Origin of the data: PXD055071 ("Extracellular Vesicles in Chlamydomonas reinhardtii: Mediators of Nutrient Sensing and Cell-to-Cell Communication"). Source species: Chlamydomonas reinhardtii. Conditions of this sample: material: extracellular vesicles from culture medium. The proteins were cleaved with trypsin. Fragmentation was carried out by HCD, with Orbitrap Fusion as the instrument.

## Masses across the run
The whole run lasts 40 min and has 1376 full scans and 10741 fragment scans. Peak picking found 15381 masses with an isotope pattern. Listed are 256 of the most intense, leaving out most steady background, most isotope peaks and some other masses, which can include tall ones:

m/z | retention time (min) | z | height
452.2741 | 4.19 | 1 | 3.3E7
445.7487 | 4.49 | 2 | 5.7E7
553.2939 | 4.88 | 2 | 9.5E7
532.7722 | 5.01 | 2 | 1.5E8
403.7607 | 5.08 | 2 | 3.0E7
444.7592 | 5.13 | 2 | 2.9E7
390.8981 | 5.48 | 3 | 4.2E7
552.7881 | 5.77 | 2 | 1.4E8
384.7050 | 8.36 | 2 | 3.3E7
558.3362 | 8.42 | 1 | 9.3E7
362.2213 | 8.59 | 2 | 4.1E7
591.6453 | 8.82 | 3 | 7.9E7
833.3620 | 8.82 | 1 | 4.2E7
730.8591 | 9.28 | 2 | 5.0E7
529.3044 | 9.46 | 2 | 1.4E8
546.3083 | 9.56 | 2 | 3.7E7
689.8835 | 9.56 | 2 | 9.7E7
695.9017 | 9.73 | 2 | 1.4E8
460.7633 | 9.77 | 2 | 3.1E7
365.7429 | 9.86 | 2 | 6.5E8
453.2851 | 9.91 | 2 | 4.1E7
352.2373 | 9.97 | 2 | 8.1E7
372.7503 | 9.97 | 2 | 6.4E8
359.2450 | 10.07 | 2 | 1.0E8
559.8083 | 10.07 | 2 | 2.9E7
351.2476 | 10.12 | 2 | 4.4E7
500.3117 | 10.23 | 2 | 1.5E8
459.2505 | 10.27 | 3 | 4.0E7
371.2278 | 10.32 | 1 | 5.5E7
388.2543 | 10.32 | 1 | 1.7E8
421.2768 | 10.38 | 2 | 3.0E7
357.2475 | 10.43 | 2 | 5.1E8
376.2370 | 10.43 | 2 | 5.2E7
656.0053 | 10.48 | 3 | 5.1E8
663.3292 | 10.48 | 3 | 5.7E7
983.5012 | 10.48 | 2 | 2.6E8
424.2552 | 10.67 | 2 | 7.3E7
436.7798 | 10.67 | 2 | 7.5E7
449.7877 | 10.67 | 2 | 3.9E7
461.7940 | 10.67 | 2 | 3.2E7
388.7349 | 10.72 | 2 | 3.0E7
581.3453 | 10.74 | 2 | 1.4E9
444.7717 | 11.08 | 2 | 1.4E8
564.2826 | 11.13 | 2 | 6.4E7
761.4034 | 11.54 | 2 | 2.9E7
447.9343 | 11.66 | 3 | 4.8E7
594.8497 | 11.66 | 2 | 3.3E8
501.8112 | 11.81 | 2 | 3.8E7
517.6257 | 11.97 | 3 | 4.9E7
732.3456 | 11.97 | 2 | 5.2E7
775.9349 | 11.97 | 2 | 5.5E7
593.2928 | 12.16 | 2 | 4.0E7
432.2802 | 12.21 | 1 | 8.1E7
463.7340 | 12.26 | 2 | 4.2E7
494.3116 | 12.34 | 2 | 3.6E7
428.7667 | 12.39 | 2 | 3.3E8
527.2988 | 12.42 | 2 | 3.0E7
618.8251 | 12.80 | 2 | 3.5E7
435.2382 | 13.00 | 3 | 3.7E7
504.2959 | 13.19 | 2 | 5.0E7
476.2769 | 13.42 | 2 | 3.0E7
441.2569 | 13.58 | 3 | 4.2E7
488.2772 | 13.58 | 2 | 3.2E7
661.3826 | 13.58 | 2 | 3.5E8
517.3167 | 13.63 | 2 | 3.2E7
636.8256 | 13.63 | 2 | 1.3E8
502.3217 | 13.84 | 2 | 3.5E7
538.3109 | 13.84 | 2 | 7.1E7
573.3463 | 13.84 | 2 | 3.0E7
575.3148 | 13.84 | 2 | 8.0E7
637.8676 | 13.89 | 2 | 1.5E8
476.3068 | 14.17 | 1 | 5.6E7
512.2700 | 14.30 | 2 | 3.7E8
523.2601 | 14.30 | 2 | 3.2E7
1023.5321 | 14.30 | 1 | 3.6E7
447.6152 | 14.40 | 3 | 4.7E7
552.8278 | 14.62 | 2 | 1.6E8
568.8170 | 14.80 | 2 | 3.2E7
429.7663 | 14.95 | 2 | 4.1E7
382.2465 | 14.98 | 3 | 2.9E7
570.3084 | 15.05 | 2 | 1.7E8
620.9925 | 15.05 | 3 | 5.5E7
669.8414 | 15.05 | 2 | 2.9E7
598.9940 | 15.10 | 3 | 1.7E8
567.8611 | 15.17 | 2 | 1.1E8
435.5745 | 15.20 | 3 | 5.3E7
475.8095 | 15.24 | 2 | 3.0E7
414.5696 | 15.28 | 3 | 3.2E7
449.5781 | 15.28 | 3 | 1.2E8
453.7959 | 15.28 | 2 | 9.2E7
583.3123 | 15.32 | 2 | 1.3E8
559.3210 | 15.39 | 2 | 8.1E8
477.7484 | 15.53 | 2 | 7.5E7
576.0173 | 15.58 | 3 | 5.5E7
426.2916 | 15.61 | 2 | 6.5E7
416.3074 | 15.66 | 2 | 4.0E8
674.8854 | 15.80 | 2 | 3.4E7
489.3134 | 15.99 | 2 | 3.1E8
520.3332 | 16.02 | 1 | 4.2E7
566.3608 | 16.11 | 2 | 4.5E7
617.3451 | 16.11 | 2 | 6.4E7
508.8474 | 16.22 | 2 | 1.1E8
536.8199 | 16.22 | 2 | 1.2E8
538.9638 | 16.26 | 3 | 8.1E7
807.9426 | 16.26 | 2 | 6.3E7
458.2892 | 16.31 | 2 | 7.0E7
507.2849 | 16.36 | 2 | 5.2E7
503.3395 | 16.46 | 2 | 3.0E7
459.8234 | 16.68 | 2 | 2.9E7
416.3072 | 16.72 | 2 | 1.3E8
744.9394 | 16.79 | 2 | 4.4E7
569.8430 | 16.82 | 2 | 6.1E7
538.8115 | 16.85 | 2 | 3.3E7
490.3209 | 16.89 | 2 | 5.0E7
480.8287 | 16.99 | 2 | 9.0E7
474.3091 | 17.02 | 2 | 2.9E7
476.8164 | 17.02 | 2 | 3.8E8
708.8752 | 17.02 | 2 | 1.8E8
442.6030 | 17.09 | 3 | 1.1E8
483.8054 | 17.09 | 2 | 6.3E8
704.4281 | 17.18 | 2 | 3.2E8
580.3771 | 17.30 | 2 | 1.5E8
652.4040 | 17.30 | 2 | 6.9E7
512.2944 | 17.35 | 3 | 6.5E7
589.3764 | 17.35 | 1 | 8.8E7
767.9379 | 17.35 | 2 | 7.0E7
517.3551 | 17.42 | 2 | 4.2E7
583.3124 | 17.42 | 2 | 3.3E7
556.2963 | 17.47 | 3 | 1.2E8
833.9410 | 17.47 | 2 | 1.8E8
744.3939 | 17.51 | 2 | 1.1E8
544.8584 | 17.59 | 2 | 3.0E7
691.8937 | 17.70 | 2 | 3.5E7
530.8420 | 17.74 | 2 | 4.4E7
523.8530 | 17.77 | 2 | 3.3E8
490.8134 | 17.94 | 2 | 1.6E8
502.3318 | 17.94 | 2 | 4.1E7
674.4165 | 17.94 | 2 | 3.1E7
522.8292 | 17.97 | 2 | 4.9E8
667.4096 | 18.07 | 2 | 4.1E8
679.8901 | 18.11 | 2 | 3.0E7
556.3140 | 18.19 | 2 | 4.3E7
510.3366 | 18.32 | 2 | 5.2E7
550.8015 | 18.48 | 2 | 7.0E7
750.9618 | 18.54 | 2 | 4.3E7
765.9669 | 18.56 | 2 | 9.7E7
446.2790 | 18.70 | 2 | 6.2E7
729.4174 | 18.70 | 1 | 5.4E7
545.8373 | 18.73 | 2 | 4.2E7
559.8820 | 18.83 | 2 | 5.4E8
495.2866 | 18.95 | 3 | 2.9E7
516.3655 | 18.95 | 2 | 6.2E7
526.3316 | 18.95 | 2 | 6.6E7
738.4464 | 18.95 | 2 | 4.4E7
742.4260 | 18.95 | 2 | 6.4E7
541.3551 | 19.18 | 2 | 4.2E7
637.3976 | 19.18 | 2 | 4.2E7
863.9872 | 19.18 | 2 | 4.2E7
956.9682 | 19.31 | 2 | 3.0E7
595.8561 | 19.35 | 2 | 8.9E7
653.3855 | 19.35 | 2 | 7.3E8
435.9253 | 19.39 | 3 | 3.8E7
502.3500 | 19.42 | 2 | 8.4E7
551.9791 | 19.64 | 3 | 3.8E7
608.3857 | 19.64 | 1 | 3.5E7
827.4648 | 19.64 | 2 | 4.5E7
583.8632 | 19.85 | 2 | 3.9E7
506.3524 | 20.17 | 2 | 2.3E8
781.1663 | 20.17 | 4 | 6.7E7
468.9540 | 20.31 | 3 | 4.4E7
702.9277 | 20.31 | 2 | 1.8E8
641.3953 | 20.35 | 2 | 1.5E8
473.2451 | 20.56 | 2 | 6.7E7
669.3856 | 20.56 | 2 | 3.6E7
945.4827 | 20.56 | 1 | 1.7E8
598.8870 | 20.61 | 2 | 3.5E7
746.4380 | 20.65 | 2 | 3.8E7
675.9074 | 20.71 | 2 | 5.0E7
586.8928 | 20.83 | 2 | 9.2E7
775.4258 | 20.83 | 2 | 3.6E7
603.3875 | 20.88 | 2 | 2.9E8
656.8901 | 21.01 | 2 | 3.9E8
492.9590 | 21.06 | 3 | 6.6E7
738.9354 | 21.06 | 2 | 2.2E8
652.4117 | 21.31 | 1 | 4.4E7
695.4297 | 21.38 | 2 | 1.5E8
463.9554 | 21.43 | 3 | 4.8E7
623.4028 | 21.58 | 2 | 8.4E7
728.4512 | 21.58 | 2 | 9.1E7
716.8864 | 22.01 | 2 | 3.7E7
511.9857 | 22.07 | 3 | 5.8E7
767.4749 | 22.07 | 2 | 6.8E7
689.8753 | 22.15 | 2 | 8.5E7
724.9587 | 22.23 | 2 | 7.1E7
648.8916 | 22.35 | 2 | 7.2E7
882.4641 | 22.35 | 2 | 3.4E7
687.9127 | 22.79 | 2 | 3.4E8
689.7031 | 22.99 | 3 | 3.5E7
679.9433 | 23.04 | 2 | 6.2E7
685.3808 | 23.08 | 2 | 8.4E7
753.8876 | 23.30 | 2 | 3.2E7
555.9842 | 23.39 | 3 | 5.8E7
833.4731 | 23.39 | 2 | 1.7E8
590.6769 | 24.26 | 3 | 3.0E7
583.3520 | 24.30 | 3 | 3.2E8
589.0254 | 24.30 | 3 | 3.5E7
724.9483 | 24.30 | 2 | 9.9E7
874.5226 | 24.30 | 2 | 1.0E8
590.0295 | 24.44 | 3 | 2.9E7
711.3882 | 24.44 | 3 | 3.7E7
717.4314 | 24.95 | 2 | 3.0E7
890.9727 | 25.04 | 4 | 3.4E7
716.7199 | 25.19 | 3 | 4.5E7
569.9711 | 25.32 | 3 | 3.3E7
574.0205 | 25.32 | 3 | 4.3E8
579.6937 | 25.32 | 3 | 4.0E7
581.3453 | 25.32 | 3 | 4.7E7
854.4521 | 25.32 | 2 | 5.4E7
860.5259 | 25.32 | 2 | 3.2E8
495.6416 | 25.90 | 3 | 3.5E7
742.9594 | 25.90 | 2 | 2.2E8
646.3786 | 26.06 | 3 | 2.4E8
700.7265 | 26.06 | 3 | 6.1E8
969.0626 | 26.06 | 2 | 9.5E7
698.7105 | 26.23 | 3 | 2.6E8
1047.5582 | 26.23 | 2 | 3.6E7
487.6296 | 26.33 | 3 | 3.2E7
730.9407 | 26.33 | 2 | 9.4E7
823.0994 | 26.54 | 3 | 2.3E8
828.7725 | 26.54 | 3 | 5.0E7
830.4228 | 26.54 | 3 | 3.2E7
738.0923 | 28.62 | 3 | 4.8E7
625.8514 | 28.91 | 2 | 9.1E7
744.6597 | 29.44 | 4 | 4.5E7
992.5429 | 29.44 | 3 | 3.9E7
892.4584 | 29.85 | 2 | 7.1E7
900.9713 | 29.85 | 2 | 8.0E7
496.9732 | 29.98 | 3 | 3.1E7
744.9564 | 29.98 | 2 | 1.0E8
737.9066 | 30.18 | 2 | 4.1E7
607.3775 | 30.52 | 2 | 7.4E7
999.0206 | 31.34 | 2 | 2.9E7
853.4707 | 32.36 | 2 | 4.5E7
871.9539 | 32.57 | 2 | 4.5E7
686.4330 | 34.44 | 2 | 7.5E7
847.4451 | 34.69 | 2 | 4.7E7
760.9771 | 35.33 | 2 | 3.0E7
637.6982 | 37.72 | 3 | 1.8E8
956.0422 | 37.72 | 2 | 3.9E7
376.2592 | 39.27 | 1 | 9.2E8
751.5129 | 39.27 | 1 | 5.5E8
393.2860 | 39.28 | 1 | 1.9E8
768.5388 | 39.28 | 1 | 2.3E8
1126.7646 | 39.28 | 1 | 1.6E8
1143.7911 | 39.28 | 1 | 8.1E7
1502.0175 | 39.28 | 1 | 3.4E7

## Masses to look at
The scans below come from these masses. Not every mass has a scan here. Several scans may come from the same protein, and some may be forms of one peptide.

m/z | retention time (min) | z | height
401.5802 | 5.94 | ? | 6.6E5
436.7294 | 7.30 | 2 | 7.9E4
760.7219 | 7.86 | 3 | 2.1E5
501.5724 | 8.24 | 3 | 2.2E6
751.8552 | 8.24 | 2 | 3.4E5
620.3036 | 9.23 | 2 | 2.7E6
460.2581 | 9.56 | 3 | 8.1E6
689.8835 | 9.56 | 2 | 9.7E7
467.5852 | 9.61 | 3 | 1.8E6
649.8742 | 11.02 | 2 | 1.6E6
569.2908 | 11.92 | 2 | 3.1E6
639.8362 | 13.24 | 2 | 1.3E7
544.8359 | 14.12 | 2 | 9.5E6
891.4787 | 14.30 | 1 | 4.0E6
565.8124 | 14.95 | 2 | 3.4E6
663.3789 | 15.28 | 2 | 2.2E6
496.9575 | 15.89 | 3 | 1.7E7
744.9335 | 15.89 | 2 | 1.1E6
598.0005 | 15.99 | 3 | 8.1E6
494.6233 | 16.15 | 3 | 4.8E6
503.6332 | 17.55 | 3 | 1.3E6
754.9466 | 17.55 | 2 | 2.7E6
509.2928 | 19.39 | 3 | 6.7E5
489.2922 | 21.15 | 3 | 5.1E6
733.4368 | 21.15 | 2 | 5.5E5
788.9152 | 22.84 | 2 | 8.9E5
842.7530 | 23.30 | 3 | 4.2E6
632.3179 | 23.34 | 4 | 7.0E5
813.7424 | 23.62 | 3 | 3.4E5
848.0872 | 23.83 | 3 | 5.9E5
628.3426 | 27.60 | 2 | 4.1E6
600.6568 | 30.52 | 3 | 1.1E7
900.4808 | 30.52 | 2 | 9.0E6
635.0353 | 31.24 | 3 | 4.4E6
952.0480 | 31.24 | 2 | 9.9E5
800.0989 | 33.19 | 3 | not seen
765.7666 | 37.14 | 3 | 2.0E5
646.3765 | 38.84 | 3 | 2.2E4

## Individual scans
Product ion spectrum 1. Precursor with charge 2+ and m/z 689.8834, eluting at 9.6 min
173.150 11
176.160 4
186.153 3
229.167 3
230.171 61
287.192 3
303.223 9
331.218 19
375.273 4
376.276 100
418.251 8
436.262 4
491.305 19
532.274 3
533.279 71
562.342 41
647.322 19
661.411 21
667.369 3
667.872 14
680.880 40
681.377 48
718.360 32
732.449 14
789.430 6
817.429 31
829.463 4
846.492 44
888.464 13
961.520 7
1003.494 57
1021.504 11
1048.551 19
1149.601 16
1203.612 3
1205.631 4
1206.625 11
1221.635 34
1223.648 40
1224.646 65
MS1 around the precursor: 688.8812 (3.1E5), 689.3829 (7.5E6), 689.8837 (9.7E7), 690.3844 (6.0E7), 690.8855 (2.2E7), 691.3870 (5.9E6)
Assignment: [TMT6plex]-TSDNAVADK[TMT6plex]
Conf.: very high
What each peak is: whole tag 230.171, a1 303.223, b1 331.218, y1 376.276, b2 418.251, y2 491.305, b3 533.279, y3 562.342, b4 647.322, y4 661.411, precursor-H2O^2 680.880, precursor-NH3^2 681.377, b5 718.360, y5 732.449, a6 789.430, b6 817.429, y6-NH3 829.463, y6 846.492, b7 888.464, y7 961.520, b8 1003.494, y8 1048.551

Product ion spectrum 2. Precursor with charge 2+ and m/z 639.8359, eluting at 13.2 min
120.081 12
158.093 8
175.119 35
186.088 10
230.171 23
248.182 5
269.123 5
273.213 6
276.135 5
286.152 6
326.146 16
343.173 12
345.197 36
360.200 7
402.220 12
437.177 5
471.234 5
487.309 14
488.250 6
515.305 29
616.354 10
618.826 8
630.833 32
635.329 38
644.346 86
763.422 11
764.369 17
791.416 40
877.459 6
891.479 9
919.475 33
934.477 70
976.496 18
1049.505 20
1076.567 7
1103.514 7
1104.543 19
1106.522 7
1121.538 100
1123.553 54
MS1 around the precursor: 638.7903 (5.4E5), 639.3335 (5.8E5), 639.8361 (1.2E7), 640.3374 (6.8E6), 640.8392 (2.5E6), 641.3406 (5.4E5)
Assignment: [TMT6plex]-DGIEFQGQR
Conf.: very high
What each peak is: Imm-F 120.081, y1-NH3 158.093, y1 175.119, internal QG 186.088, whole tag 230.171, internal FQ 276.135, y2-NH3 286.152, y3-NH3 343.173, b1 345.197, y3 360.200, b2 402.220, y4-NH3 471.234, a3 487.309, b3 515.305, a4 616.354, precursor-H2O^2 630.833, y5 635.329, b4 644.346, a5 763.422, y6 764.369, b5 791.416, y7 877.459, a6 891.479, b6 919.475, y8 934.477, b7 976.496

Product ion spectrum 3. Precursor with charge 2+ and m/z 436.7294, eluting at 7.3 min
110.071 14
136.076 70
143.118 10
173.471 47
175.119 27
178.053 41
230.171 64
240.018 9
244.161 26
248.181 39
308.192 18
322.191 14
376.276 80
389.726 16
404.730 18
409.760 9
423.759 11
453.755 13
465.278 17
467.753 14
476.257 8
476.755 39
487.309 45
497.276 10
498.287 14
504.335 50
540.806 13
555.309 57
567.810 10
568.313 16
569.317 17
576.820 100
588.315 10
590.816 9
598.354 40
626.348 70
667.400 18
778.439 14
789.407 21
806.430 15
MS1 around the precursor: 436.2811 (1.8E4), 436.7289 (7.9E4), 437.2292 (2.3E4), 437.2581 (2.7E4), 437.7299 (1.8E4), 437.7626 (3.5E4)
Assignment: none found

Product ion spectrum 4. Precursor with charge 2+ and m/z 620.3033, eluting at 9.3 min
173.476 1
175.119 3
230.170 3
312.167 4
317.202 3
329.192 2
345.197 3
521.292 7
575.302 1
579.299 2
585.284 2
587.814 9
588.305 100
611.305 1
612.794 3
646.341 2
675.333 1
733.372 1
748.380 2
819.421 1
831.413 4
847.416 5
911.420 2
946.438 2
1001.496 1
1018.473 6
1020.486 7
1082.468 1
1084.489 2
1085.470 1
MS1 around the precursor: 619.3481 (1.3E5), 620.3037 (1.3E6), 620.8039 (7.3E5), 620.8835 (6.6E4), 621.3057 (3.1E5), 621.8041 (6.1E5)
Assignment: [TMT6plex]-N[Deamidated]M[Oxidation]FASNPGR
Conf.: low
What each peak is: y1 175.119, whole tag 230.170, y3-NH3 312.167, a1 317.202, y3 329.192, b1 345.197, b3-CH4SO 575.302, precursor-CH4SO^2 588.305, precursor-H2O^2 611.305, b4-CH4SO 646.341, b5-CH4SO 733.372, y7 748.380, y8-CH4SO 831.413, b6-CH4SO 847.416, b6 911.420, b8-CH4SO 1001.496

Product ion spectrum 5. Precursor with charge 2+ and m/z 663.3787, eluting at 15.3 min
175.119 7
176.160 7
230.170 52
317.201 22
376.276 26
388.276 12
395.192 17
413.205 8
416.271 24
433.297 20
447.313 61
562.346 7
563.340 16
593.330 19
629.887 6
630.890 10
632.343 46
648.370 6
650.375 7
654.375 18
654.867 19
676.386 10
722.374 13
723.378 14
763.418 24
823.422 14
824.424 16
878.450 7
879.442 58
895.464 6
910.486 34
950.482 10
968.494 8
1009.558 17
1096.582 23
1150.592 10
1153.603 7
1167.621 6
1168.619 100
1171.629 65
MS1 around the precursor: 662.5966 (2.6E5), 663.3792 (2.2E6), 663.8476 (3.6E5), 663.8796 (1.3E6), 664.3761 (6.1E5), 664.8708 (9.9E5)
Assignment: [TMT6plex]-SVFSNDAK[TMT6plex]
Conf.: very high
What each peak is: whole tag 230.170, b1 317.201, y1 376.276, a2 388.276, b2 416.271, y2 447.313, y3 562.346, b3 563.340, b4 650.375, precursor-H2O^2 654.375, precursor-NH3^2 654.867, y4 676.386, y5 763.418, b6 879.442, y6 910.486, b7 950.482, y7 1009.558

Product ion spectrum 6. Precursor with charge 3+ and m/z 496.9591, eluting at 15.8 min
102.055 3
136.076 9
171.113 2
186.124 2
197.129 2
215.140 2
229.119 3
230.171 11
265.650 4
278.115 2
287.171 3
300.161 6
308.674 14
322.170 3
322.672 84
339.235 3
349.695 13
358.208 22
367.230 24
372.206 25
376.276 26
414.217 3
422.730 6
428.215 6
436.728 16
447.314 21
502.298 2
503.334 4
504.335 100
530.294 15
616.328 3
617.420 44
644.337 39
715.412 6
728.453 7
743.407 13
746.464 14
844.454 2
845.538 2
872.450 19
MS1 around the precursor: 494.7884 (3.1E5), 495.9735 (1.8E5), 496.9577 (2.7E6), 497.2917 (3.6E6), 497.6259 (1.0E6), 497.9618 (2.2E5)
Assignment: [TMT6plex]-HYNVELGAK[TMT6plex]
Conf.: very high
What each peak is: Imm-E 102.055, Imm-Y 136.076, internal LG 171.113, internal VE 229.119, whole tag 230.171, b2^2 265.650, internal YN 278.115, b3^2 322.672, a1 339.235, b1 367.230, b4^2 372.206, y1 376.276, b5-NH3^2 428.215, b5^2 436.728, y2 447.314, a2 502.298, y3 504.335, b2 530.294, y4 617.420, b3 644.337, a4 715.412, y5-H2O 728.453, b4 743.407, y5 746.464, a5 844.454, y6 845.538, b5 872.450

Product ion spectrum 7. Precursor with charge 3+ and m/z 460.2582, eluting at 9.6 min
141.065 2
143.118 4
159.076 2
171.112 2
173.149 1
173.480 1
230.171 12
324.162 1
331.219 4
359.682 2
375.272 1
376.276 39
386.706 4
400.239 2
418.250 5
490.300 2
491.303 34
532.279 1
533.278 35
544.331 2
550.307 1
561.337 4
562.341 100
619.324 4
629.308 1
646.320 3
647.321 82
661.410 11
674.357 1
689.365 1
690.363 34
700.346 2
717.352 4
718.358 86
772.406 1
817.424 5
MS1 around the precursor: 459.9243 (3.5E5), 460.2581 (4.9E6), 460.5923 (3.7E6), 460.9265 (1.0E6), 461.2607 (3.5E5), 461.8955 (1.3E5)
The same neutral mass as scan 1, in a different charge state and at about the same time. The peaks in common include that scan's b3, b4, b5, b6, y1, y2, y3 and y4.
Assignment: [TMT6plex]-TSDNAVADK[TMT6plex]
Conf.: very high
What each peak is: internal AV-CO 143.118, internal AV 171.112, whole tag 230.171, b1 331.219, y1 376.276, b2-H2O 400.239, b2 418.250, y2 491.303, b3 533.278, y3-H2O 544.331, y3 562.341, a4 619.324, b4-H2O 629.308, b4 647.321, y4 661.410, a5 690.363, b5-H2O 700.346, b5 718.358, b6 817.424

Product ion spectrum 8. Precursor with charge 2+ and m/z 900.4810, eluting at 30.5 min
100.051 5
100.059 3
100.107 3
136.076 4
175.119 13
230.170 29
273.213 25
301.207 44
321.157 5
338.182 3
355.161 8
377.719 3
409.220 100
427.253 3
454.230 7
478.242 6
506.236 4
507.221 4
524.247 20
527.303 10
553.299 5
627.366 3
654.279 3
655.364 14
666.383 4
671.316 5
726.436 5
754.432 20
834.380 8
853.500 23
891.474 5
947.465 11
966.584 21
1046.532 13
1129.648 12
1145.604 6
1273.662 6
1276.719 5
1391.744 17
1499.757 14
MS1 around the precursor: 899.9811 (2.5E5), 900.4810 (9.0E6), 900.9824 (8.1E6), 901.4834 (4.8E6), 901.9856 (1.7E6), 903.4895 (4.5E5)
Assignment: [TMT6plex]-APEQVVLYFN[Deamidated]AYR
Conf.: very high
What each peak is: Imm-Y 136.076, y1 175.119, whole tag 230.170, a1 273.213, b1 301.207, y2-NH3 321.157, y2 338.182, internal PEQ 355.161, y3 409.220, internal PEQV 454.230, y4-H2O 506.236, y4-NH3 507.221, y4 524.247, b3 527.303, internal PEQVV 553.299, a4 627.366, b4 655.364, internal PEQVVL 666.383, y5 671.316, a5 726.436, b5 754.432, y6 834.380, b6 853.500, precursor-H2O^2 891.474, y7 947.465, b7 966.584, y8 1046.532, b8 1129.648, y9 1145.604, y10 1273.662, b9 1276.719, b10 1391.744, y12 1499.757

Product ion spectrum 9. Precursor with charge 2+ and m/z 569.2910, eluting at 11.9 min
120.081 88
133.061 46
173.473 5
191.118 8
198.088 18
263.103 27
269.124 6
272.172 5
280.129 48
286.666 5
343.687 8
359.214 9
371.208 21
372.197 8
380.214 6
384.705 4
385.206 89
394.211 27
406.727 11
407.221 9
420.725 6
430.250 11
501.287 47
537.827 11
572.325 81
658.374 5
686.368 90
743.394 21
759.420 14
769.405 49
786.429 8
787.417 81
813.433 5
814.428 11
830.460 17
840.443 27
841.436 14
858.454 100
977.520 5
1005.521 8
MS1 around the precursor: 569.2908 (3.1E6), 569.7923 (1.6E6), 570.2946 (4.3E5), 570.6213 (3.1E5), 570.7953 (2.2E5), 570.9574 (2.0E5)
Assignment: [TMT6plex]-EAAANTAFN
Conf.: very high
What each peak is: Imm-F 120.081, y1 133.061, y2-NH3 263.103, y2 280.129, b1 359.214, b2 430.250, b3 501.287, b4 572.325, a5 658.374, b5 686.368, a6 759.420, b6-H2O 769.405, b6 787.417, a7 830.460, b7-H2O 840.443, b7 858.454, a8 977.520, b8 1005.521

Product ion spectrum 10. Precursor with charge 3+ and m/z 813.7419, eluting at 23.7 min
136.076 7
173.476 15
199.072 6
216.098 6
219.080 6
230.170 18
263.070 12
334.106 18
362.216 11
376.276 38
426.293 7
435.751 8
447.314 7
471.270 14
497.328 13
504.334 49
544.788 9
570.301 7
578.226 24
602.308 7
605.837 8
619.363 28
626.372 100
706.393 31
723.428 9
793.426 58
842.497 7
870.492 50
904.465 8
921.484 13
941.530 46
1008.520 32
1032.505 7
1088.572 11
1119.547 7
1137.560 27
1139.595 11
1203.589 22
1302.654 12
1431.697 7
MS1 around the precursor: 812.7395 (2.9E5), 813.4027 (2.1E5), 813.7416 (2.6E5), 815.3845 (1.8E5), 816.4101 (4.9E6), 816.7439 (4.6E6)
Assignment: [TMT6plex]-PVAEPFAM[Oxidation]DVESQSSDGAK[TMT6plex]
Conf.: very high
What each peak is: internal SQ 216.098, internal AM[Oxidation] 219.080, whole tag 230.170, internal M[Oxidation]D 263.070, internal AM[Oxidation]D 334.106, y1 376.276, b2 426.293, y2 447.314, b3 497.328, y3 504.334, internal PFAM[Oxidation]D 578.226, y4 619.363, b4 626.372, y5 706.393, b5 723.428, y6 793.426, a6 842.497, b6 870.492, y7-NH3 904.465, y7 921.484, b7 941.530, y8 1008.520, b8 1088.572, y9-H2O 1119.547, y9 1137.560, b9-CH4SO 1139.595, b9 1203.589, b10 1302.654, b11 1431.697

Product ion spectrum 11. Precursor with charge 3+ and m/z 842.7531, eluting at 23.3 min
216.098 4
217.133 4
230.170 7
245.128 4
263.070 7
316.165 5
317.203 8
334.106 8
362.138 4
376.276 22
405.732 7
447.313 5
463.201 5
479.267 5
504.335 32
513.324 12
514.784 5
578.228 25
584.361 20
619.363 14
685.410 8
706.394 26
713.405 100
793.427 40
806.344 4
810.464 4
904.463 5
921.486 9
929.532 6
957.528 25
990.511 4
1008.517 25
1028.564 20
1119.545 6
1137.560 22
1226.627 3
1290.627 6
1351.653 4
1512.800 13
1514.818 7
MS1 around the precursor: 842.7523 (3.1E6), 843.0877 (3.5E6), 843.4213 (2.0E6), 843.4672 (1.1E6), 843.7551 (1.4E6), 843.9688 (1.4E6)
Relative to scan 10, this peptide measures about 87.03 Da heavier. The peaks in common include that scan's y2, y3, y4, y5, y6, y7, y8 and y9. Shifted by that mass: that scan's b2 to 513.324 (b3 here), b3 to 584.361 (b4 here), b4 to 713.405 (b5 here), b5 to 810.464 (b6 here), b6 to 957.528 (b7 here).
Assignment: [TMT6plex]-SPVAEPFAM[Oxidation]DVESQSSDGAK[TMT6plex]
Conf.: very high
What each peak is: internal SQ 216.098, internal PF-CO 217.133, whole tag 230.170, internal PF 245.128, internal M[Oxidation]D 263.070, internal PFA 316.165, b1 317.203, internal AM[Oxidation]D 334.106, internal M[Oxidation]DV 362.138, y1 376.276, y2 447.313, internal PFAM[Oxidation] 463.201, y3 504.335, b3 513.324, internal PFAM[Oxidation]D 578.228, b4 584.361, y4 619.363, a5 685.410, y5 706.394, b5 713.405, y6 793.427, b6 810.464, y7-NH3 904.463, y7 921.486, a7 929.532, b7 957.528, y8-H2O 990.511, y8 1008.517, b8 1028.564, y9-H2O 1119.545, y9 1137.560, b10-CH4SO 1226.627, b10 1290.627, y11 1351.653

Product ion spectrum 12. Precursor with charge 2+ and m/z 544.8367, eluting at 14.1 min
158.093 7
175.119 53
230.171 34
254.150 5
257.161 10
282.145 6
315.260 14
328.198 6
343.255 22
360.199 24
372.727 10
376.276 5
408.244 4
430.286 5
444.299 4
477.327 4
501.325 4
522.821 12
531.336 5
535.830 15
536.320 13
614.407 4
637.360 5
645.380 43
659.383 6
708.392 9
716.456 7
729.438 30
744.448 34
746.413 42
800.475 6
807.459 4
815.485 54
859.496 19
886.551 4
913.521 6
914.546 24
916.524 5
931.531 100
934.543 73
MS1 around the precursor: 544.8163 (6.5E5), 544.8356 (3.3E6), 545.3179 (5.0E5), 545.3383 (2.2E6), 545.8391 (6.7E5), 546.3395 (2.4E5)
Assignment: [TMT6plex]-LSTNVAVR
Conf.: very high
What each peak is: y1-NH3 158.093, y1 175.119, whole tag 230.171, y2-NH3 257.161, a1 315.260, y3-NH3 328.198, b1 343.255, b2 430.286, y4 444.299, b3 531.336, precursor-H2O^2 535.830, precursor-NH3^2 536.320, b4 645.380, y6 659.383, a5 716.456, b5 744.448, y7 746.413, b6 815.485, b7 914.546

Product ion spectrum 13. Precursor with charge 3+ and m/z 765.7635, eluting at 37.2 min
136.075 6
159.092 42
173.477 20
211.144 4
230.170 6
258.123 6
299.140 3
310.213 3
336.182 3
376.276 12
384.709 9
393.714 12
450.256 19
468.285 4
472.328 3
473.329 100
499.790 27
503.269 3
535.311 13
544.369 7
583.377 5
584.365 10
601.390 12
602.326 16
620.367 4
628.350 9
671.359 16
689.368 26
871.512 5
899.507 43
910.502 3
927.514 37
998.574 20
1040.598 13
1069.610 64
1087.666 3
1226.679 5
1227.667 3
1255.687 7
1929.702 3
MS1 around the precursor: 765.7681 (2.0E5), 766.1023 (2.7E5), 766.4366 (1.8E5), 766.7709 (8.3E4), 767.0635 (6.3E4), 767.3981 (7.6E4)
Assignment: [TMT6plex]-N[Deamidated]SAVSPLVAWIYYQPK[TMT6plex]
Conf.: very high
What each peak is: Imm-Y 136.075, Imm-W 159.092, internal PL 211.144, whole tag 230.170, internal AW 258.123, internal PLV 310.213, y1 376.276, y2 473.329, b3 503.269, y3-H2O 583.377, y3-NH3 584.365, y3 601.390, b5-H2O 671.359, b5 689.368, a7 871.512, b7 899.507, y5 927.514, b8 998.574, y6 1040.598, b9 1069.610, y7 1226.679, b10 1255.687

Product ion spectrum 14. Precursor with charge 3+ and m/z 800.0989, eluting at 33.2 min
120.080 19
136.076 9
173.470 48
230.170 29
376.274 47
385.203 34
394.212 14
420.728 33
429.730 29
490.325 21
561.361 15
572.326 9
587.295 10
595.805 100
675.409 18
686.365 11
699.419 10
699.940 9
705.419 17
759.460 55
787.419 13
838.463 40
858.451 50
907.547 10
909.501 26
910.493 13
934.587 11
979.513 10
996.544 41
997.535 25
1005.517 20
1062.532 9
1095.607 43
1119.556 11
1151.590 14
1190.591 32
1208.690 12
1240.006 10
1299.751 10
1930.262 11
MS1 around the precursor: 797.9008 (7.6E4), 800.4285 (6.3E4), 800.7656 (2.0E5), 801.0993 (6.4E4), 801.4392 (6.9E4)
Compared with scan 9, the neutral mass is about 1260.71 Da heavier. Recurring here: that scan's b4, b5, b6, b7 and b8.
Assignment: [TMT6plex]-EAAANTAFNAIVSAYNANK[TMT6plex]
Conf.: very high
What each peak is: Imm-F 120.080, Imm-Y 136.076, whole tag 230.170, y1 376.274, y2 490.325, y3 561.361, b4 572.326, y4 675.409, b5 686.365, b6 787.419, y5 838.463, b7 858.451, y6 909.501, y7-NH3 979.513, y7 996.544, b8 1005.517, y8 1095.607, b9 1119.556, b10 1190.591, y9 1208.690

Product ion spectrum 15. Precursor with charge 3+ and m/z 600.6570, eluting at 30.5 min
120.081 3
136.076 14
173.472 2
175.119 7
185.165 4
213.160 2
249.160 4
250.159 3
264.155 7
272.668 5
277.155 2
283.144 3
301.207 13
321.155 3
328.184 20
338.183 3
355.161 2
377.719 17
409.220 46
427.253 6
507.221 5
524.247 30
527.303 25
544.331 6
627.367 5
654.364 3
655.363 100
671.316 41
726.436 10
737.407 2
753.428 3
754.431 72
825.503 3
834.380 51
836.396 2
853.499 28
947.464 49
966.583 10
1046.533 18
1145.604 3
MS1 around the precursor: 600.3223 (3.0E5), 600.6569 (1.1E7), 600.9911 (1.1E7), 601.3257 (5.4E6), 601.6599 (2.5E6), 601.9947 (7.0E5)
Same neutral mass as scan 8, in a different charge state and at about the same time. Shared peaks include that scan's y2, y3, y4, y5, y6, y7, y8 and y9.
Assignment: [TMT6plex]-APEQVVLYFN[Deamidated]AYR
Conf.: very high
What each peak is: Imm-F 120.081, Imm-Y 136.076, y1 175.119, internal VL-CO 185.165, internal VL 213.160, internal LY-CO 249.160, internal LY 277.155, b1 301.207, y2-NH3 321.155, y2 338.183, internal PEQ 355.161, y3 409.220, y4-NH3 507.221, y4 524.247, b3 527.303, a4 627.367, b4 655.363, y5 671.316, a5 726.436, b5-NH3 737.407, b5 754.431, a6 825.503, y6 834.380, b6 853.499, y7 947.464, b7 966.583, y8 1046.533, y9 1145.604

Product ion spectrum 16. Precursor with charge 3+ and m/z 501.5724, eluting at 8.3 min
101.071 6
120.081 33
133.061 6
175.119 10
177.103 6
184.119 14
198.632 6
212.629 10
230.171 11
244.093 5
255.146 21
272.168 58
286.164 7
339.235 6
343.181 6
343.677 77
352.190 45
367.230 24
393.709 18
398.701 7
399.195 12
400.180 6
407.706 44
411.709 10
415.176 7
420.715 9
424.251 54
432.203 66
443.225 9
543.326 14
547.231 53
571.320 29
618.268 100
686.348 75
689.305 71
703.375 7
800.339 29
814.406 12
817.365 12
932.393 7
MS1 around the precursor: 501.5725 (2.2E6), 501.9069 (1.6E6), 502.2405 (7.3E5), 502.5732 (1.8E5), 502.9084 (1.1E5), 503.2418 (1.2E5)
Assignment: [TMT6plex]-HGFDQAADC[Carbamidomethyl]PR
Conf.: very high
What each peak is: Imm-Q 101.071, Imm-F 120.081, y1 175.119, b1^2 184.119, b2^2 212.629, whole tag 230.171, internal DQ 244.093, y2-NH3 255.146, b3^2 286.164, a1 339.235, b4^2 343.677, b1 367.230, b5-H2O^2 398.701, b5-NH3^2 399.195, y7-H2O^2 400.180, b5^2 407.706, y3-NH3 415.176, b2 424.251, y3 432.203, b6^2 443.225, a3 543.326, y4 547.231, b3 571.320, y5 618.268, b4 686.348, y6 689.305, y7-NH3 800.339, b5 814.406, y7 817.365, y8 932.393

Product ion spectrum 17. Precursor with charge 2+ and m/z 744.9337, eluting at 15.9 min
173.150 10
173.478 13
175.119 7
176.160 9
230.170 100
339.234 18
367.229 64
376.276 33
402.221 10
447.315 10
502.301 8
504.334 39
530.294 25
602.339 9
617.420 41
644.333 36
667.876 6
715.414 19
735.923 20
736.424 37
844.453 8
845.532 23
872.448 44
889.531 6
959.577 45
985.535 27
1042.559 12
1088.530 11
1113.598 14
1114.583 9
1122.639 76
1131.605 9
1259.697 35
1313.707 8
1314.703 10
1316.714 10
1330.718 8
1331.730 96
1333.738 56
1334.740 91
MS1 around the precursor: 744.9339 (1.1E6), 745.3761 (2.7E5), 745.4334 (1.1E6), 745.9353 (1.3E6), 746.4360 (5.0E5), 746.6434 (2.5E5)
The same neutral mass as scan 6, in a different charge state and at about the same time. The peaks in common include that scan's b2, b3, b5, y1, y2, y3, y4 and y6.
Assignment: [TMT6plex]-HYNVELGAK[TMT6plex]
Conf.: very high
What each peak is: whole tag 230.170, a1 339.234, b1 367.229, y1 376.276, y2 447.315, a2 502.301, y3 504.334, b2 530.294, y4 617.420, b3 644.333, precursor-H2O^2 735.923, precursor-NH3^2 736.424, a5 844.453, y6 845.532, b5 872.448, y7 959.577, b6 985.535, b7 1042.559, b8 1113.598, y8 1122.639

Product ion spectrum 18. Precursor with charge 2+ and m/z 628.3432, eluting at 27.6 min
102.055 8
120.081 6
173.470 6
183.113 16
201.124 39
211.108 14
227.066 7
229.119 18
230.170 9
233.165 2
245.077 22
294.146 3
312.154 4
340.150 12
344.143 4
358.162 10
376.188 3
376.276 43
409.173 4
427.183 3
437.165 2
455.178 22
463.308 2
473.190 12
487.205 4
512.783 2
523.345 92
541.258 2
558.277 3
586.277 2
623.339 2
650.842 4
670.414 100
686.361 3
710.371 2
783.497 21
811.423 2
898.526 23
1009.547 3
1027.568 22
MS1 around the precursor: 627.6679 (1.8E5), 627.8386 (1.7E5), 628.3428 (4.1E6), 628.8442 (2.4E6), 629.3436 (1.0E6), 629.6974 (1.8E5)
Assignment: EVEDLFFK[TMT6plex]
Conf.: very high
What each peak is: a1 102.055, Imm-F 120.081, a2 201.124, b2-H2O 211.108, internal ED-H2O 227.066, b2 229.119, whole tag 230.170, internal ED 245.077, b3-H2O 340.150, internal VED 344.143, b3 358.162, internal DLF 376.188, y1 376.276, b4-H2O 455.178, b4 473.190, y2 523.345, a5 558.277, b5 586.277, y3 670.414, y4 783.497, y5 898.526, y6 1027.568

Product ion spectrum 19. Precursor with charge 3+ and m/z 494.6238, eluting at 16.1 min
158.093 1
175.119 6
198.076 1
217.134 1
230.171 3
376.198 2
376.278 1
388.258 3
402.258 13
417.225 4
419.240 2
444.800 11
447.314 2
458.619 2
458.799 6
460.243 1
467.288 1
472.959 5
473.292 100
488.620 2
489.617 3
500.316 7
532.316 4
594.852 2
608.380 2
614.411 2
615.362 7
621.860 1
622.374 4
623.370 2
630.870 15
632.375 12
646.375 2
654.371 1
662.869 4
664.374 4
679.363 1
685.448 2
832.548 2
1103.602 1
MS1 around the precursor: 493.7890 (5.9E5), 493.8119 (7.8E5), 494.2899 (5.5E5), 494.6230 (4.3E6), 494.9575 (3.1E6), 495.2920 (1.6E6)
Assignment: [TMT6plex]-TK[TMT6plex]DIM[Oxidation]PFR
Conf.: high
What each peak is: y1-NH3 158.093, y1 175.119, whole tag 230.171, b3^2 402.258, y3 419.240, b4^2 458.799, precursor-CH4SO^3 473.292, precursor-H2O^3 488.620, b5^2 532.316, y5-CH4SO 615.362, b7^2 654.371, y5 679.363

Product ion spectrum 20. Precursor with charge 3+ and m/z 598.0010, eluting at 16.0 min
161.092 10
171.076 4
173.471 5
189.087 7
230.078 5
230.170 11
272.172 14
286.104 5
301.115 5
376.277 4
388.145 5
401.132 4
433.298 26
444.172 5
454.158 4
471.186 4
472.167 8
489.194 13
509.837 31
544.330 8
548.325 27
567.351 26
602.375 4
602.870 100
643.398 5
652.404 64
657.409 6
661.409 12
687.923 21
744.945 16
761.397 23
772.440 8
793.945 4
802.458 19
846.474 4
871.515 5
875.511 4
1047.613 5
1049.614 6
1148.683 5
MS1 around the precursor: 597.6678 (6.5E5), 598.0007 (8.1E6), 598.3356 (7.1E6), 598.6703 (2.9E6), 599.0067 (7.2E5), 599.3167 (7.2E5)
Assignment: TSDNAVADK[TMT6plex]IDGK[TMT6plex]
Conf.: very high
What each peak is: a2 161.092, b2-H2O 171.076, b2 189.087, internal DN 230.078, whole tag 230.170, b3-H2O 286.104, internal DNA 301.115, y1 376.277, internal SDNA 388.145, b4-NH3 401.132, y2 433.298, b5-H2O 471.186, b5-NH3 472.167, b5 489.194, y5^2 509.837, internal ADK[TMT6plex] 544.330, y3 548.325, y6^2 567.351, y7^2 602.870, y4-H2O 643.398, y8^2 652.404, y4 661.409, y9^2 687.923, y10^2 744.945, y11-NH3^2 793.945, y11^2 802.458

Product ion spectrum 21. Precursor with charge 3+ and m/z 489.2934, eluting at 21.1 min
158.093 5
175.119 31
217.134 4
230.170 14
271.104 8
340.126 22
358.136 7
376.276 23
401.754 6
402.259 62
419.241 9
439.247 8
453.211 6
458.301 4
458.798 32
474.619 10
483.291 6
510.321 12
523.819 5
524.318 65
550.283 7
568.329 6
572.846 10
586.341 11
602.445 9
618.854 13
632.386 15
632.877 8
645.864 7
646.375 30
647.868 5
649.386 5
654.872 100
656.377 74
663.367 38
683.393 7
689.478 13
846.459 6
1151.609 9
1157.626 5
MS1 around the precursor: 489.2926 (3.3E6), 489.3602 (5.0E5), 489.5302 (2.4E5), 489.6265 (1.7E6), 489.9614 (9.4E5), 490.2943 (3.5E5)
Compared with scan 19, the neutral mass is about 15.99 Da lighter. Recurring here: that scan's b3^2, b4^2, y1 and y3. Shifted by that mass, divided by the ion's charge: scan 19's b5^2 to 524.318, b7^2 to 646.375, y5 to 663.367.
Assignment: [TMT6plex]-TK[TMT6plex]DIMPFR
Conf.: very high
What each peak is: y1-NH3 158.093, y1 175.119, whole tag 230.170, b3^2 402.259, y3 419.241, b4^2 458.798, precursor-H2O^3 483.291, b5^2 524.318, y4 550.283, y7^2 568.329, b6^2 572.846, b7^2 646.375, y5 663.367

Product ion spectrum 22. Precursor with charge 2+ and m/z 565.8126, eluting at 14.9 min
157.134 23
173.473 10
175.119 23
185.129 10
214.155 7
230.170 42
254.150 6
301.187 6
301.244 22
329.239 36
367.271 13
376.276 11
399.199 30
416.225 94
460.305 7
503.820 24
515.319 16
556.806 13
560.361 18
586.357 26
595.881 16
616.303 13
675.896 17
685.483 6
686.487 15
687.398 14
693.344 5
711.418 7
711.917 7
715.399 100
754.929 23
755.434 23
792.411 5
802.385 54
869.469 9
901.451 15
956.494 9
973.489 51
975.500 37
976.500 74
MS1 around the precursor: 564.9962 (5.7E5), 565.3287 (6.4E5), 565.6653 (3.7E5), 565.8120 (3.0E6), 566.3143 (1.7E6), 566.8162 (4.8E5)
Assignment: [TMT6plex]-VWAEPGSR
Conf.: very high
What each peak is: y1 175.119, whole tag 230.170, a1 301.244, b1 329.239, y4-NH3 399.199, y4 416.225, b2 515.319, precursor-H2O^2 556.806, b3 586.357, y6 616.303, a4 687.398, b4 715.399, y7 802.385, b6 869.469

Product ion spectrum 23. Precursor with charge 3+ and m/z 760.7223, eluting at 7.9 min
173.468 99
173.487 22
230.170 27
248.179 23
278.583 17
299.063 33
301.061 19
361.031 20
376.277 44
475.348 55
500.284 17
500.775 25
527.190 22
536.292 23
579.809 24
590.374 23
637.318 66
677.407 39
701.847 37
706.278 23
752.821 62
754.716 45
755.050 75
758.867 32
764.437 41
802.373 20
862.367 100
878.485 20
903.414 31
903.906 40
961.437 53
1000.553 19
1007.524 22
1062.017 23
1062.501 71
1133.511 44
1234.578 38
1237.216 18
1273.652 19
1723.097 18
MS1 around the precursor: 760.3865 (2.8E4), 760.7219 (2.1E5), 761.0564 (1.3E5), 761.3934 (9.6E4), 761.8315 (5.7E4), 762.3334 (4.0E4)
Assignment: [TMT6plex]-RSPTASGNASDENSSDVK[TMT6plex]
Conf.: very high
What each peak is: whole tag 230.170, y1 376.277, y2 475.348, b8^2 500.775, b9^2 536.292, b10^2 579.809, y3 590.374, b11^2 637.318, y4 677.407, b12^2 701.847, precursor-H2O^3 754.716, precursor-NH3^3 755.050, b13^2 758.867, y5 764.437, b14^2 802.373, y6 878.485, b16^2 903.414, b8 1000.553, y7 1007.524, b11 1273.652

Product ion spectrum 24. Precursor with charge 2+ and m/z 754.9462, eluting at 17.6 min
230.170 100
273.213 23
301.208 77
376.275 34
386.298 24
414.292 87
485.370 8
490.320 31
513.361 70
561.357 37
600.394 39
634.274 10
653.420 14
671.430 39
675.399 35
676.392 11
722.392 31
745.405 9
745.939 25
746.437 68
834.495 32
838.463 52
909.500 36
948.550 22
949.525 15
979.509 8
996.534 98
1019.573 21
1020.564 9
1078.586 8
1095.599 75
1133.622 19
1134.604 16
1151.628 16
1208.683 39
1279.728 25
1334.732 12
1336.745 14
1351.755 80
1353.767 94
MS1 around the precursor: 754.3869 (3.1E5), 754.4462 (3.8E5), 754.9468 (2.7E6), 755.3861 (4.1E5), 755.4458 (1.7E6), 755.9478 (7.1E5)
Relative to scan 14, the neutral mass is about 889.40 Da lighter. The peaks in common include scan 14's y2, y3, y4, y5, y6, y7, y8 and y9.
Assignment: [TMT6plex]-AIVSAYNANK[TMT6plex]
Conf.: very high
What each peak is: whole tag 230.170, a1 273.213, b1 301.208, y1 376.275, a2 386.298, b2 414.292, a3 485.370, y2 490.320, b3 513.361, y3 561.357, b4 600.394, b5-H2O 653.420, b5 671.430, y4 675.399, precursor-H2O^2 745.939, precursor-NH3^2 746.437, b6 834.495, y5 838.463, y6 909.500, y7-NH3 979.509, y7 996.534, b8 1019.573, y8 1095.599, b9 1133.622, y9 1208.683

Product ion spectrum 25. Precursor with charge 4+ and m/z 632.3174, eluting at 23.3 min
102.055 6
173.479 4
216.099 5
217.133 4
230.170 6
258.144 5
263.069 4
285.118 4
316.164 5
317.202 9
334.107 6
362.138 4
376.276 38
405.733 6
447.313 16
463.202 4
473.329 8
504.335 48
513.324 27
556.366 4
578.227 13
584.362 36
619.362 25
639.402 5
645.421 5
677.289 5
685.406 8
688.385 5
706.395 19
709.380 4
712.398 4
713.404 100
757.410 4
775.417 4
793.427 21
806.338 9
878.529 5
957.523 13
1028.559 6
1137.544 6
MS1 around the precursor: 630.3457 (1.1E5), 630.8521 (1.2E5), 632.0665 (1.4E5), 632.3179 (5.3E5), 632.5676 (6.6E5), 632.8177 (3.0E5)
Same neutral mass as scan 11, at another charge and at about the same time. The peaks in common include that scan's b7, b8, y1, y2, y3, y4, y5 and y6.
Assignment: [TMT6plex]-SPVAEPFAM[Oxidation]DVESQSSDGAK[TMT6plex]
Conf.: very high
What each peak is: Imm-E 102.055, internal SQ 216.099, whole tag 230.170, internal M[Oxidation]D 263.069, internal PFA 316.164, b1 317.202, internal AM[Oxidation]D 334.107, internal M[Oxidation]DV 362.138, y1 376.276, y2 447.313, internal PFAM[Oxidation] 463.202, y3 504.335, b3 513.324, a4 556.366, internal PFAM[Oxidation]D 578.227, b4 584.362, y4 619.362, a5 685.406, y5-H2O 688.385, y5 706.395, b5 713.404, y6-H2O 775.417, y6 793.427, b7 957.523, b8 1028.559

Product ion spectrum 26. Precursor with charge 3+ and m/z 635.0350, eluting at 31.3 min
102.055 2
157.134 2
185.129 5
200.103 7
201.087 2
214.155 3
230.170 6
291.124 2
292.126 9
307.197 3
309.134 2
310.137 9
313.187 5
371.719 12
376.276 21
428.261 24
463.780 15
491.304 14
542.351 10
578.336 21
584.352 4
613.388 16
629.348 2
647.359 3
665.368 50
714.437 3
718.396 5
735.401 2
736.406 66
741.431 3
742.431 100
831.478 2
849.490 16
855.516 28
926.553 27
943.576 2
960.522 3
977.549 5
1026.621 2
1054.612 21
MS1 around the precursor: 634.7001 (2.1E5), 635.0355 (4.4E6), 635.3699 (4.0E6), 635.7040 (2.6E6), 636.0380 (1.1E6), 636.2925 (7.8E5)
Assignment: [TMT6plex]-LAGAAELAQIASSDK[TMT6plex]
Conf.: very high
What each peak is: Imm-E 102.055, internal LA-CO 157.134, internal LA 185.129, internal AQ 200.103, internal AE 201.087, whole tag 230.170, internal LAQ 313.187, y1 376.276, y2 491.304, b4 542.351, y3 578.336, b5 613.388, y4-H2O 647.359, y4 665.368, a6 714.437, y5-H2O 718.396, y5 736.406, b6 742.431, y6-H2O 831.478, y6 849.490, b7 855.516, b8 926.553, y7-NH3 960.522, y7 977.549, a9 1026.621, b9 1054.612

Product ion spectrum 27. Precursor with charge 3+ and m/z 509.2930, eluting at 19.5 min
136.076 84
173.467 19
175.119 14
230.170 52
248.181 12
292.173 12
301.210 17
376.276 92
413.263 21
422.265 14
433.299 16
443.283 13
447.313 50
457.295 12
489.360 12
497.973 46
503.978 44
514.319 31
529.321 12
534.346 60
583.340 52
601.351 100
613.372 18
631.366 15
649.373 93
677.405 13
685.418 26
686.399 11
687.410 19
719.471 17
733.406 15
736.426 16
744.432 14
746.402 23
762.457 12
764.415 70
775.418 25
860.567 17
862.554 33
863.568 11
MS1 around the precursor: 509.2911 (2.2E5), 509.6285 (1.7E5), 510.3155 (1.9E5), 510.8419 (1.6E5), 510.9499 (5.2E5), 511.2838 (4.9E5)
Assignment: [TMT6plex]-AAAASYLDSAK[TMT6plex]
Conf.: very high
What each peak is: Imm-Y 136.076, whole tag 230.170, b1 301.210, y1 376.276, b3 443.283, y2 447.313, b4 514.319, y3 534.346, b5-H2O 583.340, b5 601.351, y4-H2O 631.366, y4 649.373, b6-H2O 746.402, y5 762.457, b6 764.415

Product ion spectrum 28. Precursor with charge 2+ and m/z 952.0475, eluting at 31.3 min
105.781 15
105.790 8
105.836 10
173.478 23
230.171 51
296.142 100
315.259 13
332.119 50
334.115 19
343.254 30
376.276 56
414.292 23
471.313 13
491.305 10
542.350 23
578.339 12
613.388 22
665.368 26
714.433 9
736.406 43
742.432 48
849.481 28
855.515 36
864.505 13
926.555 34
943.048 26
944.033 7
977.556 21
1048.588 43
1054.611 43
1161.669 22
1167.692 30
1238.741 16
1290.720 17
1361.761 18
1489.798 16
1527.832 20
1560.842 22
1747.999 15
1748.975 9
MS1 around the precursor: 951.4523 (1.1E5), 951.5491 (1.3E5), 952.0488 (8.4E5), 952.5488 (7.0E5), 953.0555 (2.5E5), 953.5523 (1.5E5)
The same neutral mass as scan 26, in a different charge state and at about the same time. Shared peaks include that scan's b9, y1, y2, y3, y4, y5, y6 and y7.
Assignment: [TMT6plex]-LAGAAELAQIASSDK[TMT6plex]
Conf.: very high
What each peak is: whole tag 230.171, a1 315.259, b1 343.254, y1 376.276, b2 414.292, b3 471.313, y2 491.305, b4 542.350, y3 578.339, b5 613.388, y4 665.368, a6 714.433, y5 736.406, b6 742.432, y6 849.481, b7 855.515, b8 926.555, precursor-H2O^2 943.048, y7 977.556, y8 1048.588, b9 1054.611, y9 1161.669, b10 1167.692, b11 1238.741, y10 1290.720, y11 1361.761, y13 1489.798, b14 1527.832, y14 1560.842

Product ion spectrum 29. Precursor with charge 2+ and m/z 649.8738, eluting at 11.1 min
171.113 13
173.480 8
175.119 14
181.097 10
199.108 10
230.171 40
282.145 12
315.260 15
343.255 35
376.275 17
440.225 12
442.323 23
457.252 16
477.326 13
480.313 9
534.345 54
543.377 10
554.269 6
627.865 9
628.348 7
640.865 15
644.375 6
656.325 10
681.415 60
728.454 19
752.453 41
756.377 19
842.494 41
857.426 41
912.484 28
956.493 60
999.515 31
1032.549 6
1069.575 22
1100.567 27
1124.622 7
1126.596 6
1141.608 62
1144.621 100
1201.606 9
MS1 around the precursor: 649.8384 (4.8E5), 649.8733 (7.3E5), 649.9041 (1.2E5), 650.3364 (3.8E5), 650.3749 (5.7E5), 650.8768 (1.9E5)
Assignment: [TMT6plex]-LVTGQNPGAGR
Conf.: very high
What each peak is: y1 175.119, whole tag 230.171, a1 315.260, b1 343.255, y5-NH3 440.225, b2 442.323, y5 457.252, b3 543.377, y6-NH3 554.269, precursor-H2O^2 640.865, b5 728.454, y8 756.377, b6 842.494, y9 857.426, y10 956.493, b10 1124.622

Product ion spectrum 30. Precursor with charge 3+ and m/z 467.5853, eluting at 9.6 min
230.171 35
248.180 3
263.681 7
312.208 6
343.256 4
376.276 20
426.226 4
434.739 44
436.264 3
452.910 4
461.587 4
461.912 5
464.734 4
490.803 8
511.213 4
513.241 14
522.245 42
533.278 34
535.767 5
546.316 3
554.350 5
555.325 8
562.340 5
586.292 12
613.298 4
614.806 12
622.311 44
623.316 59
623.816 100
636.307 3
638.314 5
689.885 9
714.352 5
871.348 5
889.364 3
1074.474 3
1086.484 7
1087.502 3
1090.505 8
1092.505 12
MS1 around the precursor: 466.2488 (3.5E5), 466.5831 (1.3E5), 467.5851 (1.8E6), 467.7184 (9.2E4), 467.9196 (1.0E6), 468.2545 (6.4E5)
Assignment: no confident match

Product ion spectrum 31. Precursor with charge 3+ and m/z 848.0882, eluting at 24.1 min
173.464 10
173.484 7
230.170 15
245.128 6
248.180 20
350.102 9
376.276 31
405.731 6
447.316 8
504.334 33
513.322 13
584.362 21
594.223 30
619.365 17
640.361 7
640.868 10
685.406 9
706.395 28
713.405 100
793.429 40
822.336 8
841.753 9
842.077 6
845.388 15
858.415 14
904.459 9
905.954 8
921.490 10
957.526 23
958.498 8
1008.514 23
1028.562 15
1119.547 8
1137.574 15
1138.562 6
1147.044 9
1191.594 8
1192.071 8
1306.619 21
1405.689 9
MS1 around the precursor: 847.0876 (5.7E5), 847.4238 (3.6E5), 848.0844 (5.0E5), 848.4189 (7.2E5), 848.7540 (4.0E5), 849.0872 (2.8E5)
Against scan 25, this peptide measures about 16.00 Da heavier. The peaks in common include that scan's b7, b8, y1, y2, y3, y4, y5 and y6.
Assignment: [TMT6plex]-SPVAEPFAM[Dioxidation]DVESQSSDGAK[TMT6plex]
Conf.: high
What each peak is: whole tag 230.170, internal PF 245.128, internal AM[Dioxidation]D 350.102, y1 376.276, y2 447.316, y3 504.334, b3 513.322, b4 584.362, internal PFAM[Dioxidation]D 594.223, y4 619.365, a5 685.406, y5 706.395, b5 713.405, y6 793.429, precursor-H2O^3 842.077, y7-NH3 904.459, y7 921.490, b7 957.526, y8 1008.514, b8 1028.562, y9-H2O 1119.547, y9 1137.574, b9 1191.594, b10 1306.619, b11 1405.689

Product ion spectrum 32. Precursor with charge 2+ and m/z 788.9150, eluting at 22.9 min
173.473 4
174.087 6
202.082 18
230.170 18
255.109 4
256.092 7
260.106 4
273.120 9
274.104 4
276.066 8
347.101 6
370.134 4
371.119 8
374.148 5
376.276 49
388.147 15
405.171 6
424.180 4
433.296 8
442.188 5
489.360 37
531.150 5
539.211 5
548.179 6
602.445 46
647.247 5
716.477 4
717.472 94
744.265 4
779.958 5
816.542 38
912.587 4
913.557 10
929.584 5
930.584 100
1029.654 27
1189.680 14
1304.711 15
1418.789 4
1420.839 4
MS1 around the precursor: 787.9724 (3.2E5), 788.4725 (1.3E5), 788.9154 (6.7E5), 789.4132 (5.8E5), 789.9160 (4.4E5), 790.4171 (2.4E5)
Assignment: NSADC[Carbamidomethyl]VNVDLLK[TMT6plex]
Conf.: very high
What each peak is: a2 174.087, b2 202.082, whole tag 230.170, b3-H2O 255.109, b3-NH3 256.092, internal C[Carbamidomethyl]V 260.106, b3 273.120, internal SAD 274.104, internal DC[Carbamidomethyl] 276.066, internal ADC[Carbamidomethyl] 347.101, b4-H2O 370.134, b4-NH3 371.119, internal C[Carbamidomethyl]VN 374.148, y1 376.276, b4 388.147, y2 489.360, b5-NH3 531.150, b5 548.179, y3 602.445, b6 647.247, y4 717.472, b7-NH3 744.265, y5 816.542, y6-NH3 913.557, y6 930.584, y7 1029.654, y8 1189.680, y9 1304.711

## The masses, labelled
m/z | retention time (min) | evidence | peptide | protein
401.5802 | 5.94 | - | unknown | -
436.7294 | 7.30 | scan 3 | unknown | -
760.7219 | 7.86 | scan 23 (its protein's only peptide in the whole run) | [TMT6plex]-RSPTASGNASDENSSDVK[TMT6plex] | Uncharacterized protein (A0A2K3DTU0) (rests on one peptide)
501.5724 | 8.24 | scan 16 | [TMT6plex]-HGFDQAADC[Carbamidomethyl]PR | Protein-tyrosine sulfotransferase (A0A2K3DDK1)
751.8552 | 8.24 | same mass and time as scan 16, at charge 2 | [TMT6plex]-HGFDQAADC[Carbamidomethyl]PR | Protein-tyrosine sulfotransferase (A0A2K3DDK1)
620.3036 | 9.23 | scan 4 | [TMT6plex]-N[Deamidated]M[Oxidation]FASNPGR (uncertain) | Flagellar associated protein (A0A2K3E0J7), if the peptide is right
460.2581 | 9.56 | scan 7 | [TMT6plex]-TSDNAVADK[TMT6plex] | Flagellar associated protein (A0A2K3E0J7)
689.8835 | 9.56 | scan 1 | [TMT6plex]-TSDNAVADK[TMT6plex] | Flagellar associated protein (A0A2K3E0J7)
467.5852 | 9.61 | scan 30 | unknown | -
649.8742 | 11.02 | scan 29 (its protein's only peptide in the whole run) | [TMT6plex]-LVTGQNPGAGR | DJ-1/PfpI domain-containing protein (A0A2K3D9Q4) (rests on one peptide)
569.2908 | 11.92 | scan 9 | [TMT6plex]-EAAANTAFN | Flagellar associated protein (A0A2K3E0J7)
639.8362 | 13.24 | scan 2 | [TMT6plex]-DGIEFQGQR | RRM domain-containing protein (A8HQ72)
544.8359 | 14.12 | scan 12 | [TMT6plex]-LSTNVAVR | 40S ribosomal protein S8 (A8HVQ1)
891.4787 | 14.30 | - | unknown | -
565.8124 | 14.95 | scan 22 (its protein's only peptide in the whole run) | [TMT6plex]-VWAEPGSR | Hydroxyproline-rich glycoprotein (A0A2K3E152) (rests on one peptide)
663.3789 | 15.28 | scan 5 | [TMT6plex]-SVFSNDAK[TMT6plex] | Pherophorin domain-containing protein (A0A2K3CNM5)
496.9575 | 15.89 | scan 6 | [TMT6plex]-HYNVELGAK[TMT6plex] | 40S ribosomal protein S8 (A8HVQ1)
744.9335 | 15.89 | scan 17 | [TMT6plex]-HYNVELGAK[TMT6plex] | 40S ribosomal protein S8 (A8HVQ1)
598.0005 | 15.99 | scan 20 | TSDNAVADK[TMT6plex]IDGK[TMT6plex] | Flagellar associated protein (A0A2K3E0J7)
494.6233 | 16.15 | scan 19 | [TMT6plex]-TK[TMT6plex]DIM[Oxidation]PFR | Pherophorin domain-containing protein (A0A2K3CNM5)
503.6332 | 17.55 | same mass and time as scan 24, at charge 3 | [TMT6plex]-AIVSAYNANK[TMT6plex] | Flagellar associated protein (A0A2K3E0J7)
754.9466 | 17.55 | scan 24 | [TMT6plex]-AIVSAYNANK[TMT6plex] | Flagellar associated protein (A0A2K3E0J7)
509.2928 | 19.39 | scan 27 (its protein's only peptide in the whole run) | [TMT6plex]-AAAASYLDSAK[TMT6plex] | Uncharacterized protein (A0A2K3CVB0) (rests on one peptide)
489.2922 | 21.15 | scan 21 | [TMT6plex]-TK[TMT6plex]DIMPFR | Pherophorin domain-containing protein (A0A2K3CNM5)
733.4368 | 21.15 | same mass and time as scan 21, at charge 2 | [TMT6plex]-TK[TMT6plex]DIMPFR | Pherophorin domain-containing protein (A0A2K3CNM5)
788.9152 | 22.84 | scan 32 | NSADC[Carbamidomethyl]VNVDLLK[TMT6plex] | Flagellar associated protein (A0A2K3E0J7)
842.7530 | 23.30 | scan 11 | [TMT6plex]-SPVAEPFAM[Oxidation]DVESQSSDGAK[TMT6plex] | GPR1/FUN34/yaaH family protein (A8IQG4)
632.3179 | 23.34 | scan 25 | [TMT6plex]-SPVAEPFAM[Oxidation]DVESQSSDGAK[TMT6plex] | GPR1/FUN34/yaaH family protein (A8IQG4)
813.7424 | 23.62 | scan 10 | [TMT6plex]-PVAEPFAM[Oxidation]DVESQSSDGAK[TMT6plex] | GPR1/FUN34/yaaH family protein (A8IQG4)
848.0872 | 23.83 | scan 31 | [TMT6plex]-SPVAEPFAM[Dioxidation]DVESQSSDGAK[TMT6plex] | GPR1/FUN34/yaaH family protein (A8IQG4)
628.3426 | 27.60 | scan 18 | EVEDLFFK[TMT6plex] | RRM domain-containing protein (A8HQ72)
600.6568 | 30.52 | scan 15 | [TMT6plex]-APEQVVLYFN[Deamidated]AYR | Flagellar associated protein (A0A2K3E0J7)
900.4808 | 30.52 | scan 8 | [TMT6plex]-APEQVVLYFN[Deamidated]AYR | Flagellar associated protein (A0A2K3E0J7)
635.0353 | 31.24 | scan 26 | [TMT6plex]-LAGAAELAQIASSDK[TMT6plex] | Protein-tyrosine sulfotransferase (A0A2K3DDK1)
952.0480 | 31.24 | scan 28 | [TMT6plex]-LAGAAELAQIASSDK[TMT6plex] | Protein-tyrosine sulfotransferase (A0A2K3DDK1)
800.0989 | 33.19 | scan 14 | [TMT6plex]-EAAANTAFNAIVSAYNANK[TMT6plex] | Flagellar associated protein (A0A2K3E0J7)
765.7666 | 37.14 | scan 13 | [TMT6plex]-N[Deamidated]SAVSPLVAWIYYQPK[TMT6plex] | Flagellar associated protein (A0A2K3E0J7)
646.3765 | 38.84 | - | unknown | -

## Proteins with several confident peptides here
- Scans 1, 7, 8, 9, 13, 14, 15, 20, 24 and 32: 8 peptides of Flagellar associated protein (CHLRE_02g081050v5, A0A2K3E0J7). These scans cover residues 25-36, 165-177, 218-236, 246-261 and 269-281 of its 529 residues. Scan 4 may belong here too.
- Scans 2 and 18: 2 peptides of RRM domain-containing protein (CHLRE_01g026450v5, A8HQ72). These scans cover residues 19-26 and 63-71 of its 338 residues.
- Scans 5, 19 and 21: 2 peptides of Pherophorin domain-containing protein (CHLRE_17g696700v5, A0A2K3CNM5). These scans cover residues 241-248 and 372-379 of its 391 residues.
- Scans 6, 12 and 17: 2 peptides of 40S ribosomal protein S8 (CHLRE_06g272800v5, A8HVQ1). These scans cover residues 38-45 and 117-125 of its 208 residues.
- Scans 10, 11, 25 and 31: 2 peptides of GPR1/FUN34/yaaH family protein (CHLRE_17g700750v5, A8IQG4). These scans cover residues 2-21 of its 223 residues.
- Scans 16, 26 and 28: 2 peptides of Protein-tyrosine sulfotransferase (CHLRE_09g390350v5, A0A2K3DDK1). These scans cover residues 75-89 and 412-422 of its 676 residues.